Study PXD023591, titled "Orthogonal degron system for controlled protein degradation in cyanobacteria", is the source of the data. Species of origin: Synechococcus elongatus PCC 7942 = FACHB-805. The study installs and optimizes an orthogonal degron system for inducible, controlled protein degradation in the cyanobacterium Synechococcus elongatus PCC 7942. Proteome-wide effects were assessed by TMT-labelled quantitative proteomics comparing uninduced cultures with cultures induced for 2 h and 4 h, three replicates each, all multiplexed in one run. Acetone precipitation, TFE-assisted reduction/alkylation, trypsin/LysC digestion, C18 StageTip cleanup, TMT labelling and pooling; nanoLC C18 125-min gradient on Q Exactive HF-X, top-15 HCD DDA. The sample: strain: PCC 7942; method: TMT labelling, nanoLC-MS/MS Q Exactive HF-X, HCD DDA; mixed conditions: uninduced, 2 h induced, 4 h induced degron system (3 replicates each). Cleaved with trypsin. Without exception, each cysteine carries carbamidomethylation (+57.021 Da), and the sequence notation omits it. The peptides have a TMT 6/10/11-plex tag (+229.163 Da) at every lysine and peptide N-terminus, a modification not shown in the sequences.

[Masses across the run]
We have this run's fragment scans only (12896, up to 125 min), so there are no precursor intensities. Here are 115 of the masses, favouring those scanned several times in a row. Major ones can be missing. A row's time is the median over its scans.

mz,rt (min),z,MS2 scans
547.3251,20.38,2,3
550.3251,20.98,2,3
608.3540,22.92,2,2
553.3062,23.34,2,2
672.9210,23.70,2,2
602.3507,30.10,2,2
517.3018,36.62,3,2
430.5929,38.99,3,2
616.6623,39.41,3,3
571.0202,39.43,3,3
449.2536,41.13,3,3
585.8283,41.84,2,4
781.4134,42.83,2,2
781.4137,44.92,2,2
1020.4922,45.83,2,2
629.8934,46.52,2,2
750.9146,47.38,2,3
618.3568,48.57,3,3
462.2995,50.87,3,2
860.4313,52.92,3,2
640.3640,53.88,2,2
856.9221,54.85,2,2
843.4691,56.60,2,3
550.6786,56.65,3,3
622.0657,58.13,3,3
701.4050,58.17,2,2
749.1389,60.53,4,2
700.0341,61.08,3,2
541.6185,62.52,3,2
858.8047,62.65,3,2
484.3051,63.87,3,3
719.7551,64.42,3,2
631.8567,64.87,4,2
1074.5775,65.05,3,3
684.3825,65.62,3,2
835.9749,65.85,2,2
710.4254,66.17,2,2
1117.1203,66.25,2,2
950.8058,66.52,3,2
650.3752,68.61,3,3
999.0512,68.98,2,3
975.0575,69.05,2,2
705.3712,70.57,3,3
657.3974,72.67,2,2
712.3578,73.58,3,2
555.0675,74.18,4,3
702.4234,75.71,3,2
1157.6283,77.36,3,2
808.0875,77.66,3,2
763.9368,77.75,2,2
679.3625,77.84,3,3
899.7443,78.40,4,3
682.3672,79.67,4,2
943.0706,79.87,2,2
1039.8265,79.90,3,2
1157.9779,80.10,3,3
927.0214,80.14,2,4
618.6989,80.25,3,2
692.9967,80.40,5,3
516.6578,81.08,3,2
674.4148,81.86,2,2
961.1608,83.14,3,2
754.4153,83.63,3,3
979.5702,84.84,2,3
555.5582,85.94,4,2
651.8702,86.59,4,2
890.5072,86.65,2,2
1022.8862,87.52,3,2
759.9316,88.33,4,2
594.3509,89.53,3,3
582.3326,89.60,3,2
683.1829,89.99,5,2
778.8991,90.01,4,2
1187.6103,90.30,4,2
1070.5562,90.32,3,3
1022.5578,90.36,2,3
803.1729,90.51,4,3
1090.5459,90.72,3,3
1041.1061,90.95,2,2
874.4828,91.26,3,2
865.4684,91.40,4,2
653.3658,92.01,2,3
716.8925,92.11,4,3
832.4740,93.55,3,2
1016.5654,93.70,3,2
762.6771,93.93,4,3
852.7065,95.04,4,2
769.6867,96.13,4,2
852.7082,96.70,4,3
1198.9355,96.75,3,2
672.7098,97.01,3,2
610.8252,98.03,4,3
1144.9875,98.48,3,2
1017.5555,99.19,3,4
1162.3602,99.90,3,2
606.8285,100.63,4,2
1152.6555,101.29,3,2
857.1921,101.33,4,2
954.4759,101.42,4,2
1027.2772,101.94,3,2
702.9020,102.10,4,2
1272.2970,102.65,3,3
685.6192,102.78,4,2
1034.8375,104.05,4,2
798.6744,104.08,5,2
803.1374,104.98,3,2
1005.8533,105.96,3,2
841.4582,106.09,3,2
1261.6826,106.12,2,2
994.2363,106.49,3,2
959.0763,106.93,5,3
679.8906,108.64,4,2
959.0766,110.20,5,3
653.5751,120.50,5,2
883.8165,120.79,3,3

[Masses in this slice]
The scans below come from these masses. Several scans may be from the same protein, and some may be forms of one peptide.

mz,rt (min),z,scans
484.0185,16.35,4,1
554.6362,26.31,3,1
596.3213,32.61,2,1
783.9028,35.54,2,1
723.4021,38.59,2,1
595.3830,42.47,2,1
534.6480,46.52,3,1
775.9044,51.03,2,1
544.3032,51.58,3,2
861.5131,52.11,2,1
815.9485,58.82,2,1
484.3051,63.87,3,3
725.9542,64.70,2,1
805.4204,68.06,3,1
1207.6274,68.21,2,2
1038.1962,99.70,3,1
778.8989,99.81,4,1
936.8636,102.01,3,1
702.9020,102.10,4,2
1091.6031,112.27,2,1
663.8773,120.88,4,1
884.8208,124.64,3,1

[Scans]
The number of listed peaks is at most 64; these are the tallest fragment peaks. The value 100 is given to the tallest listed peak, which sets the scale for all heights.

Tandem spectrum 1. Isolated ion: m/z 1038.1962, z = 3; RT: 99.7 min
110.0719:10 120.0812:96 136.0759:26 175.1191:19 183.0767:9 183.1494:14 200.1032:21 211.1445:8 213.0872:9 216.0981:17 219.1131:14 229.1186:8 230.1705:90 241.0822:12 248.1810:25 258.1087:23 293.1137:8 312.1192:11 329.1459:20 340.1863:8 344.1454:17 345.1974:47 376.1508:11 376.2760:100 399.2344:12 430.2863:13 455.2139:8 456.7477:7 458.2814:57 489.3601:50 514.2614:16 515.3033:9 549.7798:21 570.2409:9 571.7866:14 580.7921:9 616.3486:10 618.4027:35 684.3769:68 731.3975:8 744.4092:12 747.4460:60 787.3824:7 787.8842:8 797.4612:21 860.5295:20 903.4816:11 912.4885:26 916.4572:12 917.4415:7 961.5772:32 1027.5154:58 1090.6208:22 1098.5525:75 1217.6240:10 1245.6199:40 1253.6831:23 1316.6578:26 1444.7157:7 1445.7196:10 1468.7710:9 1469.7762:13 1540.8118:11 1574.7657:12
Peptide: DLPELDDAFAQEASQYETIEELK [0.99]
Fragment ions: imm(F) (120.0812) | imm(Y) (136.0759) | int. LP-CO (183.1494) | int. AQ (200.1032) | int. LP (211.1445) | int. SQ (216.0981) | int. AF (219.1131) | int. LD (229.1186) | tag ion (230.1705) | int. QE (258.1087) | int. YE (293.1137) | int. AQE (329.1459) | int. LPE (340.1863) | int. LDD (344.1454) | b1 (345.1974) | y1 (376.2760) | a2 (430.2863) | int. PELD (455.2139) | b2 (458.2814) | y2 (489.3601) | int. PELDD (570.2409) | y3 (618.4027) | b4 (684.3769) | y4 (747.4460) | b5 (797.4612) | y5 (860.5295) | b6 (912.4885) | y6 (961.5772) | b7 (1027.5154) | y7 (1090.6208) | b8 (1098.5525) | a9 (1217.6240) | b9 (1245.6199) | y8 (1253.6831) | b10 (1316.6578) | b11 (1444.7157) | b11 isotope (1445.7196) | y10 (1468.7710) | y10 isotope (1469.7762)

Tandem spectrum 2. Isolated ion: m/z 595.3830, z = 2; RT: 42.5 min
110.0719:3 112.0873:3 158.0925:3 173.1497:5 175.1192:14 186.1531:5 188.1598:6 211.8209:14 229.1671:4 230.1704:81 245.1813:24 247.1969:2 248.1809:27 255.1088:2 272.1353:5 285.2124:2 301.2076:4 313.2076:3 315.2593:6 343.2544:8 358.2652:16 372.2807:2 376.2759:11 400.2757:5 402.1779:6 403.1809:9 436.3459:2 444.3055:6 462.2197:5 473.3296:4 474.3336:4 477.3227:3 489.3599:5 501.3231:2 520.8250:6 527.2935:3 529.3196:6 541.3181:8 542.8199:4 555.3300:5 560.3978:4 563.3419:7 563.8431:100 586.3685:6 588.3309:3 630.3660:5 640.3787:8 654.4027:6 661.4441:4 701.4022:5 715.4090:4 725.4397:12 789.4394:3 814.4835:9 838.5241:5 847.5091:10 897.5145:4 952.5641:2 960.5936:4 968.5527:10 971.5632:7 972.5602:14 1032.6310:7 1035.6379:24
Peptide: LGETALK [0.90]
Fragment ions: tag ion (230.1704) | a1 (315.2593) | b1 (343.2544) | y1-H2O (358.2652) | a2 (372.2807) | y1 (376.2759) | b2 (400.2757) | y2 (489.3599) | a3 (501.3231) | b3 (529.3196) | y3 (560.3978) | b4 (630.3660) | y4 (661.4441) | b5 (701.4022) | b6 (814.4835) | y6 (847.5091)

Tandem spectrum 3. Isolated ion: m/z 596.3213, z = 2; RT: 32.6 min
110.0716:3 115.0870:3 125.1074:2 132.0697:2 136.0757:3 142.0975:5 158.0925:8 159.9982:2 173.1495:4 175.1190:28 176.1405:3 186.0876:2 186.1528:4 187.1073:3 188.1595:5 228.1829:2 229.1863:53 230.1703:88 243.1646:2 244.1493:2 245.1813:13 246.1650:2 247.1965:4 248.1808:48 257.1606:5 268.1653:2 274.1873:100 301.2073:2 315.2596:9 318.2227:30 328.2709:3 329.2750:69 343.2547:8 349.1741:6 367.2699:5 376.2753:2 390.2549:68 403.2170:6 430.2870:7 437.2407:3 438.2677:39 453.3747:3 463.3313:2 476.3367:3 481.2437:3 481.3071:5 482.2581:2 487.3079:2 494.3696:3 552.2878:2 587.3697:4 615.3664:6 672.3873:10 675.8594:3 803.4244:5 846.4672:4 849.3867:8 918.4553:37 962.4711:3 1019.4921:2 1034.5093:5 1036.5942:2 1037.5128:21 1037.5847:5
Peptide: LSGQGMDVR [0.99]
Fragment ions: y1-NH3 (158.0925) | y1 (175.1190) | tag ion (230.1703) | y2-NH3 (257.1606) | y2 (274.1873) | a1 (315.2596) | b1 (343.2547) | b2 (430.2870) | b3 (487.3079) | a4 (587.3697) | b4 (615.3664) | b5 (672.3873) | b6 (803.4244) | y8 (849.3867) | b7 (918.4553)

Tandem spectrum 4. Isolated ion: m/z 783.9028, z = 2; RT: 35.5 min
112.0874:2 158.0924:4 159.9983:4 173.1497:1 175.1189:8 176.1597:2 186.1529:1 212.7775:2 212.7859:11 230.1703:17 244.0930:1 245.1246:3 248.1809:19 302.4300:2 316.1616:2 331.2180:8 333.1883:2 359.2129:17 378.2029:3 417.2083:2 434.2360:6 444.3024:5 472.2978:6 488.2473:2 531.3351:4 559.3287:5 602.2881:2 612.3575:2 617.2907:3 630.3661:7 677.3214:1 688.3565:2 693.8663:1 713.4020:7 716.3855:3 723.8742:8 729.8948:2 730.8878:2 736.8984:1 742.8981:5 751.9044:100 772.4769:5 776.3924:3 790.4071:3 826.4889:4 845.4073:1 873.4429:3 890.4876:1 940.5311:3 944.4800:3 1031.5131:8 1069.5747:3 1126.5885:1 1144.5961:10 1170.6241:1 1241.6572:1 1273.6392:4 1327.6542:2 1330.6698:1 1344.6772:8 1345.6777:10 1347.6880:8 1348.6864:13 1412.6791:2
Peptide: EISAM(+15.99)INETASR [0.99]
Fragment ions: imm(R-NH3) (112.0874) | y1-NH3 (158.0924) | y1 (175.1189) | tag ion (230.1703) | y2-NH3 (245.1246) | y3-NH3 (316.1616) | a1 (331.2180) | y3 (333.1883) | b1 (359.2129) | y4-NH3 (417.2083) | y4 (434.2360) | a2 (444.3024) | b2 (472.2978) | a3 (531.3351) | b3 (559.3287) | b4-H2O (612.3575) | b4 (630.3661) | y6 (677.3214) | b5-CH4SO (713.4020) | precursor-CH4SO^2+ (751.9044) | y7 (790.4071) | b6-CH4SO (826.4889) | y8-CH4SO (873.4429) | b6 (890.4876) | b7-CH4SO (940.5311) | y9-CH4SO (944.4800) | y10-CH4SO (1031.5131) | b8-CH4SO (1069.5747) | y11-CH4SO (1144.5961) | b9-CH4SO (1170.6241) | b10-CH4SO (1241.6572)

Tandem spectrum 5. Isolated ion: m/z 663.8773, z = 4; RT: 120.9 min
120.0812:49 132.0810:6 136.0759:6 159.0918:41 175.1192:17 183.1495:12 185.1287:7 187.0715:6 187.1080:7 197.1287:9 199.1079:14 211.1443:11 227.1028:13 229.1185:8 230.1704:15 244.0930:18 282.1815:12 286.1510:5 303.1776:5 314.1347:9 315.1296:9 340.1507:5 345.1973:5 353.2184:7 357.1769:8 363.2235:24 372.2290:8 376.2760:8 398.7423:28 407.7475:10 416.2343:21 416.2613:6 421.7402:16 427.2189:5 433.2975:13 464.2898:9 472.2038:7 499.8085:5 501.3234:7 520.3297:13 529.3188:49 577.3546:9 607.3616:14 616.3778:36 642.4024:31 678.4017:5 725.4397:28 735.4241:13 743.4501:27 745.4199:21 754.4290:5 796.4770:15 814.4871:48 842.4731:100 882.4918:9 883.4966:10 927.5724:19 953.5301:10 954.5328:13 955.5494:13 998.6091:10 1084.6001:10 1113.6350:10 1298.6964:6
Peptide: DAILTALADQLDVEIPESLLQR [0.99]
Fragment ions: y1 (175.1192) | int. IP-CO (183.1495) | int. AI (185.1287) | int. AD (187.0715) | int. PE-CO (199.1079) | int. IP (211.1443) | int. PE (227.1028) | int. LD (229.1185) | tag ion (230.1704) | int. DQ (244.0930) | y2-NH3 (286.1510) | y2 (303.1776) | int. PES (314.1347) | int. ADQ (315.1296) | b1 (345.1973) | int. DQL (357.1769) | b2 (416.2343) | y3 (416.2613) | y7^2+ (421.7402) | int. IPES (427.2189) | int. DQLD (472.2038) | a3 (501.3234) | b3 (529.3188) | y5 (616.3778) | b4 (642.4024) | b5-H2O (725.4397) | b5 (743.4501) | y6 (745.4199) | b6-H2O (796.4770) | b6 (814.4871) | y7 (842.4731) | b7 (927.5724) | y8 (955.5494) | b8 (998.6091) | y9 (1084.6001) | b9 (1113.6350) | y11 (1298.6964)
Looks chimeric with: FSLTGFAWPLAAFQEFSSGK, 4+, precursor 663.11. Ions: y1 (376.2760) | y2 (433.2975) | y3 (520.3297) | b3 (577.3546) | y4 (607.3616) | b4 (678.4017) | b5 (735.4241) | y5 (754.4290) | b6 (882.4918) | b7 (953.5301)

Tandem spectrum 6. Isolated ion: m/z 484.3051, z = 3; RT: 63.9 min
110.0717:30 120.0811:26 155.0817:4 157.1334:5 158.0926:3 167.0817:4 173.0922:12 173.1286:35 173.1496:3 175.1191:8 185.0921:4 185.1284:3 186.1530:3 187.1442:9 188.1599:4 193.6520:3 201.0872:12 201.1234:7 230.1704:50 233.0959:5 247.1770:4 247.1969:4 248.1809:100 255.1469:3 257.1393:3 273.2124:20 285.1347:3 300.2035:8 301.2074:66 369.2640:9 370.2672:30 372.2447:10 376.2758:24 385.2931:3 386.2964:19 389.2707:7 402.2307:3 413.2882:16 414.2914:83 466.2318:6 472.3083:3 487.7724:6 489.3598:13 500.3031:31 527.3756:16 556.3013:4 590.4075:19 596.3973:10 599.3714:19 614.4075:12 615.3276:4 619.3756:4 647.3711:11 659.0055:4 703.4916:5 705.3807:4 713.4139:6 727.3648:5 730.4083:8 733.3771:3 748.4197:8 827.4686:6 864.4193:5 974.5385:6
Peptide: AAQFTITLK [0.99]
Fragment ions: imm(F) (120.0811) | tag ion (230.1704) | a1 (273.2124) | b1 (301.2074) | b2 (372.2447) | y1 (376.2758) | a3 (472.3083) | y2 (489.3598) | b3 (500.3031) | y3 (590.4075) | a4 (619.3756) | b4 (647.3711) | y4 (703.4916) | b5-H2O (730.4083) | b5 (748.4197)

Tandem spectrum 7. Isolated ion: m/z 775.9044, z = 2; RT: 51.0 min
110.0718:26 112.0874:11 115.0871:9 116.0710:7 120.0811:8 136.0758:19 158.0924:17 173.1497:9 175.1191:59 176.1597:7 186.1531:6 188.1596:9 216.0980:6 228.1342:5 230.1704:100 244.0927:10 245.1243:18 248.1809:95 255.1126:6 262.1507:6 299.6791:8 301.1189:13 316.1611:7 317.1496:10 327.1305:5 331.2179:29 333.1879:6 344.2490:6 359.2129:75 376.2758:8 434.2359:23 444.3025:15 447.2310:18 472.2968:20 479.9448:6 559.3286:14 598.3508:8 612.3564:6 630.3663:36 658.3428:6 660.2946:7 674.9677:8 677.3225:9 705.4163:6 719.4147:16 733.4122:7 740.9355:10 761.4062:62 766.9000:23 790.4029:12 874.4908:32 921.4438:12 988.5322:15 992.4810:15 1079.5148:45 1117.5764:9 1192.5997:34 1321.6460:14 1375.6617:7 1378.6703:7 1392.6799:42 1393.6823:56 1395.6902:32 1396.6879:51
Against scan 4, this peptide measures about 16.00 Da lighter. Shared peaks include that scan's b2, b3, b4, y1, y3, y4, y6 and y7. Shifted by that mass: that scan's b6 to 874.4908.
Peptide: EISAMINETASR [0.99]
Fragment ions: imm(R-NH3) (112.0874) | y1-NH3 (158.0924) | y1 (175.1191) | int. NE-CO (216.0980) | int. IN (228.1342) | tag ion (230.1704) | int. NE (244.0927) | y2-NH3 (245.1243) | y2 (262.1507) | y3-NH3 (316.1611) | a1 (331.2179) | y3 (333.1879) | b1 (359.2129) | y4 (434.2359) | a2 (444.3025) | b2 (472.2968) | b3 (559.3286) | b4-H2O (612.3564) | b4 (630.3663) | y6-NH3 (660.2946) | y6 (677.3225) | a5 (733.4122) | b5 (761.4062) | precursor-H2O^2+ (766.9000) | y7 (790.4029) | b6 (874.4908) | y8 (921.4438) | b7 (988.5322) | y9 (992.4810) | y10 (1079.5148) | b8 (1117.5764) | y11 (1192.5997)

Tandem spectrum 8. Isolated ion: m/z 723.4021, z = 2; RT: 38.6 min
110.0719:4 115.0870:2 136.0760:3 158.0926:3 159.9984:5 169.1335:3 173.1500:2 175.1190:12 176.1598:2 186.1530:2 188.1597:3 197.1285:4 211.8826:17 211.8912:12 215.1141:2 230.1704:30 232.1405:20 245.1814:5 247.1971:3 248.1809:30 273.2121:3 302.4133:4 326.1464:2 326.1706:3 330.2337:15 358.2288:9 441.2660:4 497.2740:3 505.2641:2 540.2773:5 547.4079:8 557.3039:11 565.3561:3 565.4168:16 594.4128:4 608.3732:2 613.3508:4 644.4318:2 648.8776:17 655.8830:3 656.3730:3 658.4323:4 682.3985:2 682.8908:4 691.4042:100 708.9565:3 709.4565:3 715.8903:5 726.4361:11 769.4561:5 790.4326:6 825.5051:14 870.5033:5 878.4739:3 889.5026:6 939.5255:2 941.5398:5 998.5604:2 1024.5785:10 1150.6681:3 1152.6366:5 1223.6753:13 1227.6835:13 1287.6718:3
Peptide: QM(+15.99)ATLVPVEGR [0.99]
Fragment ions: y1-NH3 (158.0926) | y1 (175.1190) | y2-NH3 (215.1141) | tag ion (230.1704) | y2 (232.1405) | int. PVE (326.1706) | a1 (330.2337) | b1 (358.2288) | b2-CH4SO (441.2660) | b2 (505.2641) | y5-NH3 (540.2773) | y5 (557.3039) | b4-CH4SO (613.3508) | y6 (656.3730) | precursor-CH4SO^2+ (691.4042) | b5-CH4SO (726.4361) | y7 (769.4561) | b5 (790.4326) | b6-CH4SO (825.5051) | y8 (870.5033) | b6 (889.5026) | y9 (941.5398) | y10-CH4SO (1024.5785) | b9-CH4SO (1150.6681)

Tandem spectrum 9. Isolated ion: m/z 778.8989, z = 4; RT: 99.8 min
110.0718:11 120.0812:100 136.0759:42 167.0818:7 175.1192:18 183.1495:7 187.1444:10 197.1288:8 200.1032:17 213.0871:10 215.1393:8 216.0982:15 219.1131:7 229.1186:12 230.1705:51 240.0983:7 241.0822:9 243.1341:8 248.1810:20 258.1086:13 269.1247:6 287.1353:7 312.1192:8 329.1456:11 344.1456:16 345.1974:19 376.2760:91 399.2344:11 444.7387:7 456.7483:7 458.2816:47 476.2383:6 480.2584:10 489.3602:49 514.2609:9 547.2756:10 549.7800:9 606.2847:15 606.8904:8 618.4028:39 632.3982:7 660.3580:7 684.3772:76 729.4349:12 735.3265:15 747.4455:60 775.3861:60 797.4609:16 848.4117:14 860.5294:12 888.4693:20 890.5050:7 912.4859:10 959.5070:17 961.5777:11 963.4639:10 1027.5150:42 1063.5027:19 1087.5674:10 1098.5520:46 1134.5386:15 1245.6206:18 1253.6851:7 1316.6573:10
Same neutral mass as scan 1, in a different charge state and at about the same time. The peaks in common include scan 1's b10, y1, y2, y3, y4, y5, y6 and y8.
Peptide: DLPELDDAFAQEASQYETIEELK [0.99]
Fragment ions: imm(F) (120.0812) | imm(Y) (136.0759) | int. TI-CO (187.1444) | int. TI-H2O (197.1288) | int. AQ (200.1032) | int. TI (215.1393) | int. SQ (216.0982) | int. AF (219.1131) | int. LD (229.1186) | tag ion (230.1705) | int. QE-H2O (240.0983) | int. EL (243.1341) | int. QE (258.1086) | int. ASQ-H2O (269.1247) | int. ASQ (287.1353) | int. AQE (329.1456) | int. LDD (344.1456) | b1 (345.1974) | y1 (376.2760) | b2 (458.2816) | y2 (489.3602) | y3 (618.4028) | b4 (684.3772) | y4-H2O (729.4349) | y4 (747.4455) | b5 (797.4609) | y5 (860.5294) | b6 (912.4859) | y6 (961.5777) | b7 (1027.5150) | b8 (1098.5520) | b9 (1245.6206) | y8 (1253.6851) | b10 (1316.6573)

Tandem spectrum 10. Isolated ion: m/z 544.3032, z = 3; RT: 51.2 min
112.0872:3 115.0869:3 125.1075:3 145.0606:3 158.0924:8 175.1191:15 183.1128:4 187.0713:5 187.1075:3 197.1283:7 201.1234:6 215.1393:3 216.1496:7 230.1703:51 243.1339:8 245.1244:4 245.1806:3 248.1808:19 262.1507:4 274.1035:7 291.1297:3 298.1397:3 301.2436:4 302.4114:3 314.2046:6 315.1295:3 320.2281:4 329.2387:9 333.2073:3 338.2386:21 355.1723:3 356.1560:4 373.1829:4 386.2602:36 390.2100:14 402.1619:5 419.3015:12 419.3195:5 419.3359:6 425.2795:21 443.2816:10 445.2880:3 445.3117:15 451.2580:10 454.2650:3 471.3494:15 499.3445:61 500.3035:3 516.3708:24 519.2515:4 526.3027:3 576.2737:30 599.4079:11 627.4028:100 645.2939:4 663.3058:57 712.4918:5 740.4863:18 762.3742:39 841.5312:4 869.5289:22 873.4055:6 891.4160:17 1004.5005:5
Peptide: VGLQIEVSGEQSR [0.99]
Fragment ions: imm(R-NH3) (112.0872) | int. SG (145.0606) | y1-NH3 (158.0924) | y1 (175.1191) | int. GE (187.0713) | int. VS (187.1075) | int. IE-CO (215.1393) | tag ion (230.1703) | int. IE (243.1339) | y2-NH3 (245.1244) | y2 (262.1507) | int. SGE (274.1035) | a1 (301.2436) | int. GEQ (315.1295) | b1 (329.2387) | y3-NH3 (373.1829) | b2 (386.2602) | y3 (390.2100) | int. SGEQ (402.1619) | a3 (471.3494) | b3 (499.3445) | y4 (519.2515) | y5 (576.2737) | a4 (599.4079) | b4 (627.4028) | y6-H2O (645.2939) | y6 (663.3058) | a5 (712.4918) | b5 (740.4863) | y7 (762.3742) | a6 (841.5312) | b6 (869.5289) | y8-H2O (873.4055) | y8 (891.4160) | y9 (1004.5005)

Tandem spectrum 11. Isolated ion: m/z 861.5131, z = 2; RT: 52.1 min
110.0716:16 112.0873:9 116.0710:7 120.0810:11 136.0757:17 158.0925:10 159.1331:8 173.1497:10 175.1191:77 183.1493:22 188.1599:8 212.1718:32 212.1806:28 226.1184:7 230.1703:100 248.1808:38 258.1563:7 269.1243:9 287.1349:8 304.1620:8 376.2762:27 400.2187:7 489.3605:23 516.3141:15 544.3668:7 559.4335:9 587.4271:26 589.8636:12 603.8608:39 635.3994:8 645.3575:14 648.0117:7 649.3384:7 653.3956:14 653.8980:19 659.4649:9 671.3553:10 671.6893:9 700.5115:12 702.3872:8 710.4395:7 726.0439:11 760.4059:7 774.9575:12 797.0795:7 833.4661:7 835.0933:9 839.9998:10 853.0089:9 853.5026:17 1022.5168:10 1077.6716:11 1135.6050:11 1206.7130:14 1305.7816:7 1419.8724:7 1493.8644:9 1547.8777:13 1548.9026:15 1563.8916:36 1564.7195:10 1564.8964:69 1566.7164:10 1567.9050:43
Peptide: KLFTEEVLER [0.99]
Fragment ions: imm(R-NH3) (112.0873) | imm(F) (120.0810) | y1-NH3 (158.0925) | y1 (175.1191) | tag ion (230.1703) | y2-NH3 (287.1349) | y2 (304.1620) | y3-NH3 (400.2187) | y4 (516.3141) | a1 (559.4335) | b1 (587.4271) | b6^2+ (603.8608) | y5 (645.3575) | b7^2+ (653.3956) | b7^2+ isotope (653.8980) | b2 (700.5115) | precursor-NH3^2+ (853.0089) | y8 (1022.5168) | b5 (1077.6716) | y9 (1135.6050) | b6 (1206.7130) | b7 (1305.7816)

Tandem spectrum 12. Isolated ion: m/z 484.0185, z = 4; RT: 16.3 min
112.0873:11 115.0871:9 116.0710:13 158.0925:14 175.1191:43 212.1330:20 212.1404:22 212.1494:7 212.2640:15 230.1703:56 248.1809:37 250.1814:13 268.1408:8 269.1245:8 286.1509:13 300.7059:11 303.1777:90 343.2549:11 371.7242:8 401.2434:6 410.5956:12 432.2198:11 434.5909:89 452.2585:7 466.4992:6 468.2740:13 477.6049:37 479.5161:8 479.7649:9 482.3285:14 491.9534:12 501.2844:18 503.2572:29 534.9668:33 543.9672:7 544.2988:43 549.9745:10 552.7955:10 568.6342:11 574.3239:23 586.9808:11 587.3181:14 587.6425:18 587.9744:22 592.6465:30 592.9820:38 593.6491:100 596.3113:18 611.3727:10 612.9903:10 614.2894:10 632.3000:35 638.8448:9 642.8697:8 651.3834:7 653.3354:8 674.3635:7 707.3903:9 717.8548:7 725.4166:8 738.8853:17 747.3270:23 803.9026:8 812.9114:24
Peptide: LRENSKDEAEQR [0.99]
Fragment ions: imm(R-NH3) (112.0873) | y1-NH3 (158.0925) | y1 (175.1191) | tag ion (230.1703) | b2^2+ (250.1814) | y2-NH3 (286.1509) | y2 (303.1777) | b1 (343.2549) | b4^2+ (371.7242) | y3 (432.2198) | b7^3+ (434.5909) | b8^3+ (477.6049) | precursor-H2O^4+ (479.5161) | precursor-NH3^4+ (479.7649) | b2-NH3 (482.3285) | b9^3+ (501.2844) | y4 (503.2572) | b10^3+ (544.2988) | y7^2+ (552.7955) | b11^3+ (586.9808) | b11^3+ isotope (587.3181) | y8^2+ (596.3113) | b3-NH3 (611.3727) | y5-H2O (614.2894) | y5 (632.3000) | b7-NH3^2+ (642.8697) | b7^2+ (651.3834) | y9^2+ (653.3354) | int. NSKD (674.3635) | b8-NH3^2+ (707.3903) | y10^2+ (717.8548) | b4-NH3 (725.4166) | y6 (747.3270)

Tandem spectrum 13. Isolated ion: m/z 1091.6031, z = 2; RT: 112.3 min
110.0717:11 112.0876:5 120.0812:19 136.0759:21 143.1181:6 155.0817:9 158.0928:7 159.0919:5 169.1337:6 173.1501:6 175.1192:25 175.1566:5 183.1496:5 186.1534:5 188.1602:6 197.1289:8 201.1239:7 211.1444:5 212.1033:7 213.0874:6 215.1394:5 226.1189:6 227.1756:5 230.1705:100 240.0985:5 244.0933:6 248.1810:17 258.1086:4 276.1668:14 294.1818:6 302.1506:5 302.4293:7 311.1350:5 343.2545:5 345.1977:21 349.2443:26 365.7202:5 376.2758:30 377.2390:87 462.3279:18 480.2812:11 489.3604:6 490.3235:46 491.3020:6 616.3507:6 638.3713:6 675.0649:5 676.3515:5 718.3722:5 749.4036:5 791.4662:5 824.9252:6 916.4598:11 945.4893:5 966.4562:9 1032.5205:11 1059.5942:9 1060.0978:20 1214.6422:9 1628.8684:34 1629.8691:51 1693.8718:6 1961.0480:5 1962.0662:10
Peptide: FIPGFISGIVGM(+15.99)AIEETR [0.90]
Fragment ions: imm(R-NH3) (112.0876) | imm(F) (120.0812) | y1-NH3 (158.0928) | y1 (175.1192) | tag ion (230.1705) | y2 (276.1668) | int. PGF (302.1506) | a1 (349.2443) | b1 (377.2390) | a2 (462.3279) | b2 (490.3235) | y6 (718.3722) | b5 (791.4662) | precursor-CH4SO^2+ (1059.5942) | precursor-CH4SO^2+ isotope (1060.0978) | y12-CH4SO (1214.6422) | y16-CH4SO (1628.8684) | y16-CH4SO isotope (1629.8691)

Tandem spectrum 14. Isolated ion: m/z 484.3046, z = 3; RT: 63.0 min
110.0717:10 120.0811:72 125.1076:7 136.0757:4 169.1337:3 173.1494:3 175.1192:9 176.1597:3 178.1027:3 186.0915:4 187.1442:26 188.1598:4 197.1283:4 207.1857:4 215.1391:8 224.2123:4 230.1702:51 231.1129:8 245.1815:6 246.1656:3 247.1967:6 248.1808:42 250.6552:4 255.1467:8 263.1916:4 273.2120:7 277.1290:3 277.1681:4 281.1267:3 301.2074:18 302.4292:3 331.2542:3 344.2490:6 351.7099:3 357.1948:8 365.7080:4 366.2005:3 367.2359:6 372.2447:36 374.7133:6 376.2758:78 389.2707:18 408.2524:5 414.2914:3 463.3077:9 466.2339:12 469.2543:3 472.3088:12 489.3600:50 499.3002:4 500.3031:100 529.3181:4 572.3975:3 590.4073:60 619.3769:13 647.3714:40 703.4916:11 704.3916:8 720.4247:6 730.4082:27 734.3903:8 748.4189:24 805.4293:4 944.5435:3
Same precursor as scan 6. Recurring here: scan 6's b2, b3, b4, b5, y1, y2, y3 and y4.
Peptide: AAQFTITLK [0.99]
Fragment ions: imm(F) (120.0811) | int. TI-CO (187.1442) | int. TI-H2O (197.1283) | int. TI (215.1391) | tag ion (230.1702) | y2^2+ (245.1815) | a1 (273.2120) | b1 (301.2074) | a2 (344.2490) | b2 (372.2447) | y1 (376.2758) | a3 (472.3088) | y2 (489.3600) | b3 (500.3031) | y3-H2O (572.3975) | y3 (590.4073) | a4 (619.3769) | b4 (647.3714) | y4 (703.4916) | a5 (720.4247) | b5-H2O (730.4082) | b5 (748.4189) | b7-H2O (944.5435)

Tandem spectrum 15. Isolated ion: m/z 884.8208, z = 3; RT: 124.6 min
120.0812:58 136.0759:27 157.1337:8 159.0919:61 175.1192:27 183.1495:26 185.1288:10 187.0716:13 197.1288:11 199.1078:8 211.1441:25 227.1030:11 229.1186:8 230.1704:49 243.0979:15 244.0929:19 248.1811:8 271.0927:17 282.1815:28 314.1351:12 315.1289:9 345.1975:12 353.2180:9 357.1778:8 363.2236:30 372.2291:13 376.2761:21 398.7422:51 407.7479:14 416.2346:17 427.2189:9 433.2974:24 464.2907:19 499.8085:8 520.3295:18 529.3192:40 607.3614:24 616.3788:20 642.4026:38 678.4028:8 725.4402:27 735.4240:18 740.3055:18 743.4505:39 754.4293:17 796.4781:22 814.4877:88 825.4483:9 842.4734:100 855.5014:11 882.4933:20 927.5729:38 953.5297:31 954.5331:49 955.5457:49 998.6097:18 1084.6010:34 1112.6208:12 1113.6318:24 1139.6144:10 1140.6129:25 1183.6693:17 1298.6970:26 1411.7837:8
The same neutral mass as scan 5, at another charge, but 4 min later. The peaks in common include that scan's b7, b8, b9, y1, y5, y7, y9 and y11.
Peptide: DAILTALADQLDVEIPESLLQR [0.90]
Fragment ions: int. AI-CO (157.1337) | y1 (175.1192) | int. IP-CO (183.1495) | int. AI (185.1288) | int. AD (187.0716) | int. PE-CO (199.1078) | int. IP (211.1441) | int. PE (227.1030) | int. LD (229.1186) | tag ion (230.1704) | int. DQ (244.0929) | int. PES (314.1351) | int. ADQ (315.1289) | b1 (345.1975) | int. DQL (357.1778) | b2 (416.2346) | int. IPES (427.2189) | b3 (529.3192) | y5 (616.3788) | b4 (642.4026) | b5-H2O (725.4402) | b5 (743.4505) | b6-H2O (796.4781) | b6 (814.4877) | y7-NH3 (825.4483) | y7 (842.4734) | b7 (927.5729) | b8 (998.6097) | y9 (1084.6010) | b9 (1113.6318) | y10 (1183.6693) | y11 (1298.6970) | y12 (1411.7837)
Looks chimeric with: FSLTGFAWPLAAFQEFSSGK, 3+, precursor 883.82. Ions: y1 (376.2761) | y2 (433.2974) | y3 (520.3295) | y4 (607.3614) | b4 (678.4028) | b5 (735.4240) | y5 (754.4293) | b6 (882.4933) | b7 (953.5297) | b8 (1139.6144)

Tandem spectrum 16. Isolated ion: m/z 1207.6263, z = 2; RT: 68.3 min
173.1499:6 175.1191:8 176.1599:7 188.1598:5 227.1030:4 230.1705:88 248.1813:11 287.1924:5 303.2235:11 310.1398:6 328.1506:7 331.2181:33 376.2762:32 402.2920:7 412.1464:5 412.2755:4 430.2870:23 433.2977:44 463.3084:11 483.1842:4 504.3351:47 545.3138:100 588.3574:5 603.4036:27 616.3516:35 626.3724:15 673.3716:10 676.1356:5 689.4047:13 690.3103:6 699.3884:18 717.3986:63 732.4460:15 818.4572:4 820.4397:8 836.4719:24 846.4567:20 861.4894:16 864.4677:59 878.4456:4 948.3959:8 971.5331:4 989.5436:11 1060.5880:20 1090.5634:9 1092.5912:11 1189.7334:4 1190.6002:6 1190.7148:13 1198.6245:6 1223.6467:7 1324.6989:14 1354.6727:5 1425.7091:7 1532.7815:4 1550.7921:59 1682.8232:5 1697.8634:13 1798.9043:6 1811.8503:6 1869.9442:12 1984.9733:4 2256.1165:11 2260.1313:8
Peptide: TVDATFPETYAQEEVAGK [0.99]
Fragment ions: int. PE (227.1030) | tag ion (230.1705) | a1 (303.2235) | int. PET-H2O (310.1398) | int. PET (328.1506) | b1 (331.2181) | y1 (376.2762) | a2 (402.2920) | b2-H2O (412.2755) | b2 (430.2870) | y2 (433.2977) | y3 (504.3351) | b3 (545.3138) | a4 (588.3574) | y4 (603.4036) | b4 (616.3516) | a5 (689.4047) | int. PETYAQ (690.3103) | b5-H2O (699.3884) | b5 (717.3986) | y5 (732.4460) | a6 (836.4719) | b6-H2O (846.4567) | y6 (861.4894) | b6 (864.4677) | y7-H2O (971.5331) | y7 (989.5436) | y8 (1060.5880) | b8 (1090.5634) | precursor-H2O^2+ (1198.6245) | y9 (1223.6467) | y10 (1324.6989) | b10 (1354.6727) | b11 (1425.7091) | y12-H2O (1532.7815) | y12 (1550.7921) | b13 (1682.8232) | y13 (1697.8634) | y14 (1798.9043) | b14 (1811.8503) | y15 (1869.9442) | y16 (1984.9733)

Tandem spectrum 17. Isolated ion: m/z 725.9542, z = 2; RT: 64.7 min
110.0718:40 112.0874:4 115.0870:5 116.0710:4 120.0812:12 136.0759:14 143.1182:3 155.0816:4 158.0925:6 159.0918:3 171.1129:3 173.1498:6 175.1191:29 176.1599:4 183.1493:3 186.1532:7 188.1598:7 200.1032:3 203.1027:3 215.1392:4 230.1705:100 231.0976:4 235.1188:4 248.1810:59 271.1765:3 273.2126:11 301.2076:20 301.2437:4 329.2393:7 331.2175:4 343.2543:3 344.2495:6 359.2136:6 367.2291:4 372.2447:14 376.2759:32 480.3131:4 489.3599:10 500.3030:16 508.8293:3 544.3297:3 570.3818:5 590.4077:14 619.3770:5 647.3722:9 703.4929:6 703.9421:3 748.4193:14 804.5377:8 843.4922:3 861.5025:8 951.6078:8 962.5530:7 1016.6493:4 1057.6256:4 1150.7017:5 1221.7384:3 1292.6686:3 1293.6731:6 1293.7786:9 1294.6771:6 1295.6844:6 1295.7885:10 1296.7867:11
Same neutral mass as scan 6, at another charge. Recurring here: scan 6's b2, b3, b4, b5, y1, y2, y3 and y4.
Peptide: AAQFTITLK [0.99]
Fragment ions: imm(F) (120.0812) | tag ion (230.1705) | a1 (273.2126) | b1 (301.2076) | a2 (344.2495) | b2 (372.2447) | y1 (376.2759) | y2 (489.3599) | b3 (500.3030) | y3 (590.4077) | a4 (619.3770) | b4 (647.3722) | y4 (703.4929) | b5 (748.4193) | y5 (804.5377) | b6-H2O (843.4922) | b6 (861.5025) | y6 (951.6078) | b7 (962.5530) | b8-H2O (1057.6256) | y8 (1150.7017)

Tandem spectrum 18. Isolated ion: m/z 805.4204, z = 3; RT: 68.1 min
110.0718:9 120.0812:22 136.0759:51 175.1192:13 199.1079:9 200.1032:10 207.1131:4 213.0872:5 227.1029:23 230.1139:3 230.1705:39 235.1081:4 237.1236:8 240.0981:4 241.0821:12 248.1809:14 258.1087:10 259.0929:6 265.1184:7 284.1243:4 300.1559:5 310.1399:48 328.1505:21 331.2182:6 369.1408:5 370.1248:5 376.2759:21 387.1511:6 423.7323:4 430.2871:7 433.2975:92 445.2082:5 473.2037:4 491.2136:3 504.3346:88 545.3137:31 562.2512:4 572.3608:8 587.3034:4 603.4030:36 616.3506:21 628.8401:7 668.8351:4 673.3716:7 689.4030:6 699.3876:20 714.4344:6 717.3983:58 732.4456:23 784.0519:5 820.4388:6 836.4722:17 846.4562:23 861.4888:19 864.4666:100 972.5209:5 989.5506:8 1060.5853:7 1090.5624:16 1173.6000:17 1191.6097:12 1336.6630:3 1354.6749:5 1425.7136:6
The same neutral mass as scan 16, in a different charge state and at about the same time. The peaks in common include that scan's y1, y2, y3, y4, y5, y6, y7 and y8.
Peptide: TVDATFPETYAQEEVAGK [0.99]
Fragment ions: imm(F) (120.0812) | imm(Y) (136.0759) | int. PE-CO (199.1079) | int. AQ (200.1032) | int. YA-CO (207.1131) | int. PE (227.1029) | int. QE-CO (230.1139) | tag ion (230.1705) | int. YA (235.1081) | int. TY-CO (237.1236) | int. QE-H2O (240.0981) | int. EE-H2O (241.0821) | int. QE (258.1087) | int. EE (259.0929) | int. TY (265.1184) | int. EVA (300.1559) | int. PET-H2O (310.1399) | int. PET (328.1505) | b1 (331.2182) | int. QEE-H2O (369.1408) | y1 (376.2759) | int. QEE (387.1511) | b2 (430.2871) | y2 (433.2975) | int. PETY (491.2136) | y3 (504.3346) | b3 (545.3137) | int. PETYA (562.2512) | y4 (603.4030) | b4 (616.3506) | a5 (689.4030) | b5-H2O (699.3876) | y5-H2O (714.4344) | b5 (717.3983) | y5 (732.4456) | a6 (836.4722) | b6-H2O (846.4562) | y6 (861.4888) | b6 (864.4666) | y7-NH3 (972.5209) | y7 (989.5506) | y8 (1060.5853) | b8 (1090.5624) | b9-H2O (1173.6000) | b9 (1191.6097) | b10-H2O (1336.6630) | b10 (1354.6749) | b11 (1425.7136)

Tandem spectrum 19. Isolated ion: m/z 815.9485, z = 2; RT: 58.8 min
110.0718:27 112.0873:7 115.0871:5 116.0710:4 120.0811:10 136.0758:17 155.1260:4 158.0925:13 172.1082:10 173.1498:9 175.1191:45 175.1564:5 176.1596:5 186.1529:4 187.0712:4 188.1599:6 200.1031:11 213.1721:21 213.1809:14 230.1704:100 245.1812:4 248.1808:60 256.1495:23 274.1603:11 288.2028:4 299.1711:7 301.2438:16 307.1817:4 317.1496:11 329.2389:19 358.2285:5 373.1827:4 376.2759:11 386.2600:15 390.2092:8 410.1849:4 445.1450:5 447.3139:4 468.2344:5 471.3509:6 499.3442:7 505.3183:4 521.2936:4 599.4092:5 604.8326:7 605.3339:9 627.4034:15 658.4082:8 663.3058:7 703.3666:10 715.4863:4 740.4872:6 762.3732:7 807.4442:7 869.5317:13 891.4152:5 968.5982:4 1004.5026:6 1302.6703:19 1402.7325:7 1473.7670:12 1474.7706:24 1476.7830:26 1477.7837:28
The same neutral mass as scan 10, in a different charge state, but 8 min later. Shared peaks include that scan's b5, b6, y1, y3, y6, y7, y8 and y9.
Peptide: VGLQIEVSGEQSR [0.99]
Fragment ions: imm(R-NH3) (112.0873) | y1-NH3 (158.0925) | y1 (175.1191) | tag ion (230.1704) | int. GLQ (299.1711) | a1 (301.2438) | b1 (329.2389) | y3-NH3 (373.1827) | b2 (386.2600) | y3 (390.2092) | a3 (471.3509) | b3 (499.3442) | a4 (599.4092) | b4 (627.4034) | y6 (663.3058) | b5 (740.4872) | y7 (762.3732) | precursor-NH3^2+ (807.4442) | b6 (869.5317) | y8 (891.4152) | b7 (968.5982) | y9 (1004.5026) | y12 (1302.6703)

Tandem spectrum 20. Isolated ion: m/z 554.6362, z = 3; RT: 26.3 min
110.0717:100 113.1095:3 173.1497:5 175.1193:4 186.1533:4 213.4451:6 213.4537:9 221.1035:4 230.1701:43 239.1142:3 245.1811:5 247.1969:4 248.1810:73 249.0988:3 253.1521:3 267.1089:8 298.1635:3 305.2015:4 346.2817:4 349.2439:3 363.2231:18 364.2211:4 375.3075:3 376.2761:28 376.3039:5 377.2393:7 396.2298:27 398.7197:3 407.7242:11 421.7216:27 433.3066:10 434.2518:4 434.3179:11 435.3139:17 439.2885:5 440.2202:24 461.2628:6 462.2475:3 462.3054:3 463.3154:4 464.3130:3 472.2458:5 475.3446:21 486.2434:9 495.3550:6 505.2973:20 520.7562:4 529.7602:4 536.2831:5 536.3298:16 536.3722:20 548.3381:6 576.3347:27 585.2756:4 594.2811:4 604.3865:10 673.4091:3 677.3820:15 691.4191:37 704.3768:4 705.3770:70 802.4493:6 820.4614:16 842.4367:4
Peptide: FQAEHESEVK [0.99]
Fragment ions: imm(H) (110.0717) | tag ion (230.1701) | int. EH-CO (239.1142) | int. EH-H2O (249.0988) | int. EH (267.1089) | a1 (349.2439) | y1 (376.2761) | b1 (377.2393) | b5^2+ (421.7216) | y2 (475.3446) | b6^2+ (486.2434) | b2 (505.2973) | b7-H2O^2+ (520.7562) | b7^2+ (529.7602) | a3 (548.3381) | b3 (576.3347) | b8-H2O^2+ (585.2756) | b8^2+ (594.2811) | y3 (604.3865) | y4-H2O (673.4091) | a4 (677.3820) | y4 (691.4191) | b4 (705.3770) | y5-H2O (802.4493) | y5 (820.4614) | b5 (842.4367)

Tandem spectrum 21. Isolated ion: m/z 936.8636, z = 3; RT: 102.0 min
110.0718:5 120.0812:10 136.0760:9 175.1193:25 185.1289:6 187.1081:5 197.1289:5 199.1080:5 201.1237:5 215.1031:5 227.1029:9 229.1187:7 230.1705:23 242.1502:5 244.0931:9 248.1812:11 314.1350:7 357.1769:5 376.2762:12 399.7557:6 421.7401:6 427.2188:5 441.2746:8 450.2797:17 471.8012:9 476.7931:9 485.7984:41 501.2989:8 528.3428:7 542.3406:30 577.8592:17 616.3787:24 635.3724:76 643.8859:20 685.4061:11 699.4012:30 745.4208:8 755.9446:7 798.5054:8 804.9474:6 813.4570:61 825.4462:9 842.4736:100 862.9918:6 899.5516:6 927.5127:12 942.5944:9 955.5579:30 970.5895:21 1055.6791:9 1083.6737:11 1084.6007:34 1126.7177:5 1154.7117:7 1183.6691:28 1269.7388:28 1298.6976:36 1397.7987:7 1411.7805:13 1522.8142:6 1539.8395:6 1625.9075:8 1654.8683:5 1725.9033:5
Compared with scan 5, the neutral mass is about 156.09 Da heavier. The peaks in common include scan 5's y1, y5, y6, y7, y7^2+, y8, y9 and y11. Shifted by that mass: scan 5's b1 to 501.2989 (b2 here), b4 to 798.5054 (b5 here), b5 to 899.5516 (b6 here), b6 to 970.5895 (b7 here), b7 to 1083.6737 (b8 here).
Peptide: RDAILTALADQLDVEIPESLLQR [0.99]
Fragment ions: y1 (175.1193) | int. AI (185.1289) | int. DV-CO (187.1081) | int. PE-CO (199.1080) | int. SL (201.1237) | int. DV (215.1031) | int. PE (227.1029) | int. LD (229.1187) | tag ion (230.1705) | b2-H2O^2+ (242.1502) | int. DQ (244.0931) | int. PES (314.1350) | int. DQL (357.1769) | b5^2+ (399.7557) | y7^2+ (421.7401) | int. IPES (427.2188) | b6-H2O^2+ (441.2746) | b6^2+ (450.2797) | b7-H2O^2+ (476.7931) | b7^2+ (485.7984) | b2 (501.2989) | b8^2+ (542.3406) | b9^2+ (577.8592) | y5 (616.3787) | b10^2+ (635.3724) | b11^2+ (699.4012) | y6 (745.4208) | b12^2+ (755.9446) | b5 (798.5054) | b13-NH3^2+ (804.9474) | b13^2+ (813.4570) | y7-NH3 (825.4462) | y7 (842.4736) | b14^2+ (862.9918) | b6 (899.5516) | b15^2+ (927.5127) | a7 (942.5944) | y8 (955.5579) | b7 (970.5895) | a8 (1055.6791) | b8 (1083.6737) | y9 (1084.6007) | a9 (1126.7177) | b9 (1154.7117) | y10 (1183.6691) | b10 (1269.7388) | y11 (1298.6976) | b11 (1397.7987) | y12 (1411.7805) | y13-NH3 (1522.8142) | y13 (1539.8395) | b13 (1625.9075) | y14 (1654.8683) | y15 (1725.9033)

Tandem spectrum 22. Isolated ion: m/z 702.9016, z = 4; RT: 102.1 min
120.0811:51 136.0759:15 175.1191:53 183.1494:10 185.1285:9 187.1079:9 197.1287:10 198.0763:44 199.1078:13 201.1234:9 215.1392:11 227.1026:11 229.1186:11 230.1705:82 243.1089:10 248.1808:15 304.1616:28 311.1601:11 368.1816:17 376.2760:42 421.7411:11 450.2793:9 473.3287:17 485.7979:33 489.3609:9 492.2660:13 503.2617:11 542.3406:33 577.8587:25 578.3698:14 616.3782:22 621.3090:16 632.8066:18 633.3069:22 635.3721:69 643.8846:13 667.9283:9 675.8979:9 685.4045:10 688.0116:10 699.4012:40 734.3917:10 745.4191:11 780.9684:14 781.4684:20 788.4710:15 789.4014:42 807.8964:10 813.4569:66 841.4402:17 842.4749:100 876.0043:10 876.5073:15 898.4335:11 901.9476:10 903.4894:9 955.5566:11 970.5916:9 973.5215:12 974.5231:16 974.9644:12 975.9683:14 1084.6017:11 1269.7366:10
The same neutral mass as scan 21, at another charge and at about the same time. Shared peaks include that scan's b13^2+, y1, y5, y6, y7, y7^2+, y8 and y9.
Peptide: RDAILTALADQLDVEIPESLLQR [0.99]
Fragment ions: y1 (175.1191) | tag ion (230.1705) | y7^2+ (421.7411) | b6^2+ (450.2793) | b7^2+ (485.7979) | b8^2+ (542.3406) | b9^2+ (577.8587) | y5 (616.3782) | b10^2+ (635.3721) | b11^2+ (699.4012) | y6 (745.4191) | b13^2+ (813.4569) | y7 (842.4749) | y8 (955.5566) | b7 (970.5916) | y9 (1084.6017) | b10 (1269.7366)

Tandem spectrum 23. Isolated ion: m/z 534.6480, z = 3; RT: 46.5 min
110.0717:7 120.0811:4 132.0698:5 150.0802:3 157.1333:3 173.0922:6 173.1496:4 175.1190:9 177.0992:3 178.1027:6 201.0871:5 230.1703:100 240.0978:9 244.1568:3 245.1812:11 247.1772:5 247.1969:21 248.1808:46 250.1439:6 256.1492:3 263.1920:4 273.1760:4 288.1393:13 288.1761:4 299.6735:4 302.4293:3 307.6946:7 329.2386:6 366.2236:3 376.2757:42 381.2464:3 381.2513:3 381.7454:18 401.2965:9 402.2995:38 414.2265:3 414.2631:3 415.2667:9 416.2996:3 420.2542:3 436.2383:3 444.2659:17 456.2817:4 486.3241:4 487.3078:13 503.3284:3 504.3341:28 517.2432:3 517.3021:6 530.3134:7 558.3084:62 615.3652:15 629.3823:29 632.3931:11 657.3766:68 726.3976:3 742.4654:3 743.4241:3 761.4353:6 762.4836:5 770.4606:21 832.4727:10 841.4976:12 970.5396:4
Peptide: VDNVLAEQQK [0.99]
Fragment ions: int. AE-CO (173.0922) | int. AE (201.0871) | tag ion (230.1703) | y2-NH3^2+ (244.1568) | b1 (329.2386) | y1 (376.2757) | b2 (444.2659) | y2-H2O (486.3241) | y2-NH3 (487.3078) | y2 (504.3341) | a3 (530.3134) | b3 (558.3084) | y3-NH3 (615.3652) | a4 (629.3823) | y3 (632.3931) | b4 (657.3766) | a5 (742.4654) | y4-H2O (743.4241) | y4 (761.4353) | b5 (770.4606) | y5 (832.4727) | b6 (841.4976) | b7 (970.5396)

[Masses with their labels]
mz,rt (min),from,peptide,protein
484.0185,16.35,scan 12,LRENSKDEAEQR,tig
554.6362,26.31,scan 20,FQAEHESEVK,tig
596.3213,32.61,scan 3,LSGQGMDVR,tig
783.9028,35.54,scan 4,EISAM(+15.99)INETASR,tig
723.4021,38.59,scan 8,QM(+15.99)ATLVPVEGR,tig
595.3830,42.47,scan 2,LGETALK,tig
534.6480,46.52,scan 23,VDNVLAEQQK,tig
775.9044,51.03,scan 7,EISAMINETASR,tig
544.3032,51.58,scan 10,VGLQIEVSGEQSR,tig
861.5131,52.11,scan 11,KLFTEEVLER,tig
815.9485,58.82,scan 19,VGLQIEVSGEQSR,tig
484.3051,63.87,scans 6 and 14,AAQFTITLK,tig
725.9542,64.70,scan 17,AAQFTITLK,tig
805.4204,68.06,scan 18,TVDATFPETYAQEEVAGK,tig
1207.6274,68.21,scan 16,TVDATFPETYAQEEVAGK,tig
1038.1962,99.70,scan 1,DLPELDDAFAQEASQYETIEELK,tig
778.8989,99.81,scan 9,DLPELDDAFAQEASQYETIEELK,tig
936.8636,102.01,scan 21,RDAILTALADQLDVEIPESLLQR,tig
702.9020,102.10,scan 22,RDAILTALADQLDVEIPESLLQR,tig
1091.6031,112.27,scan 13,FIPGFISGIVGM(+15.99)AIEETR,tig
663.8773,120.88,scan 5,DAILTALADQLDVEIPESLLQR,tig
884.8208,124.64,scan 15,DAILTALADQLDVEIPESLLQR,tig

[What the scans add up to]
- Scans 1, 2, 3, 4, 5, 6, 7, 8, 9, 10, 11, 12, 13, 14, 15, 16, 17, 18, 19, 20, 21, 22 and 23: 15 peptides of Trigger factor (tig, Q935Z3). These scans cover residues 15-27, 60-66, 146-166, 206-250, 256-278, 285-294 and 298-363 of its 474 residues.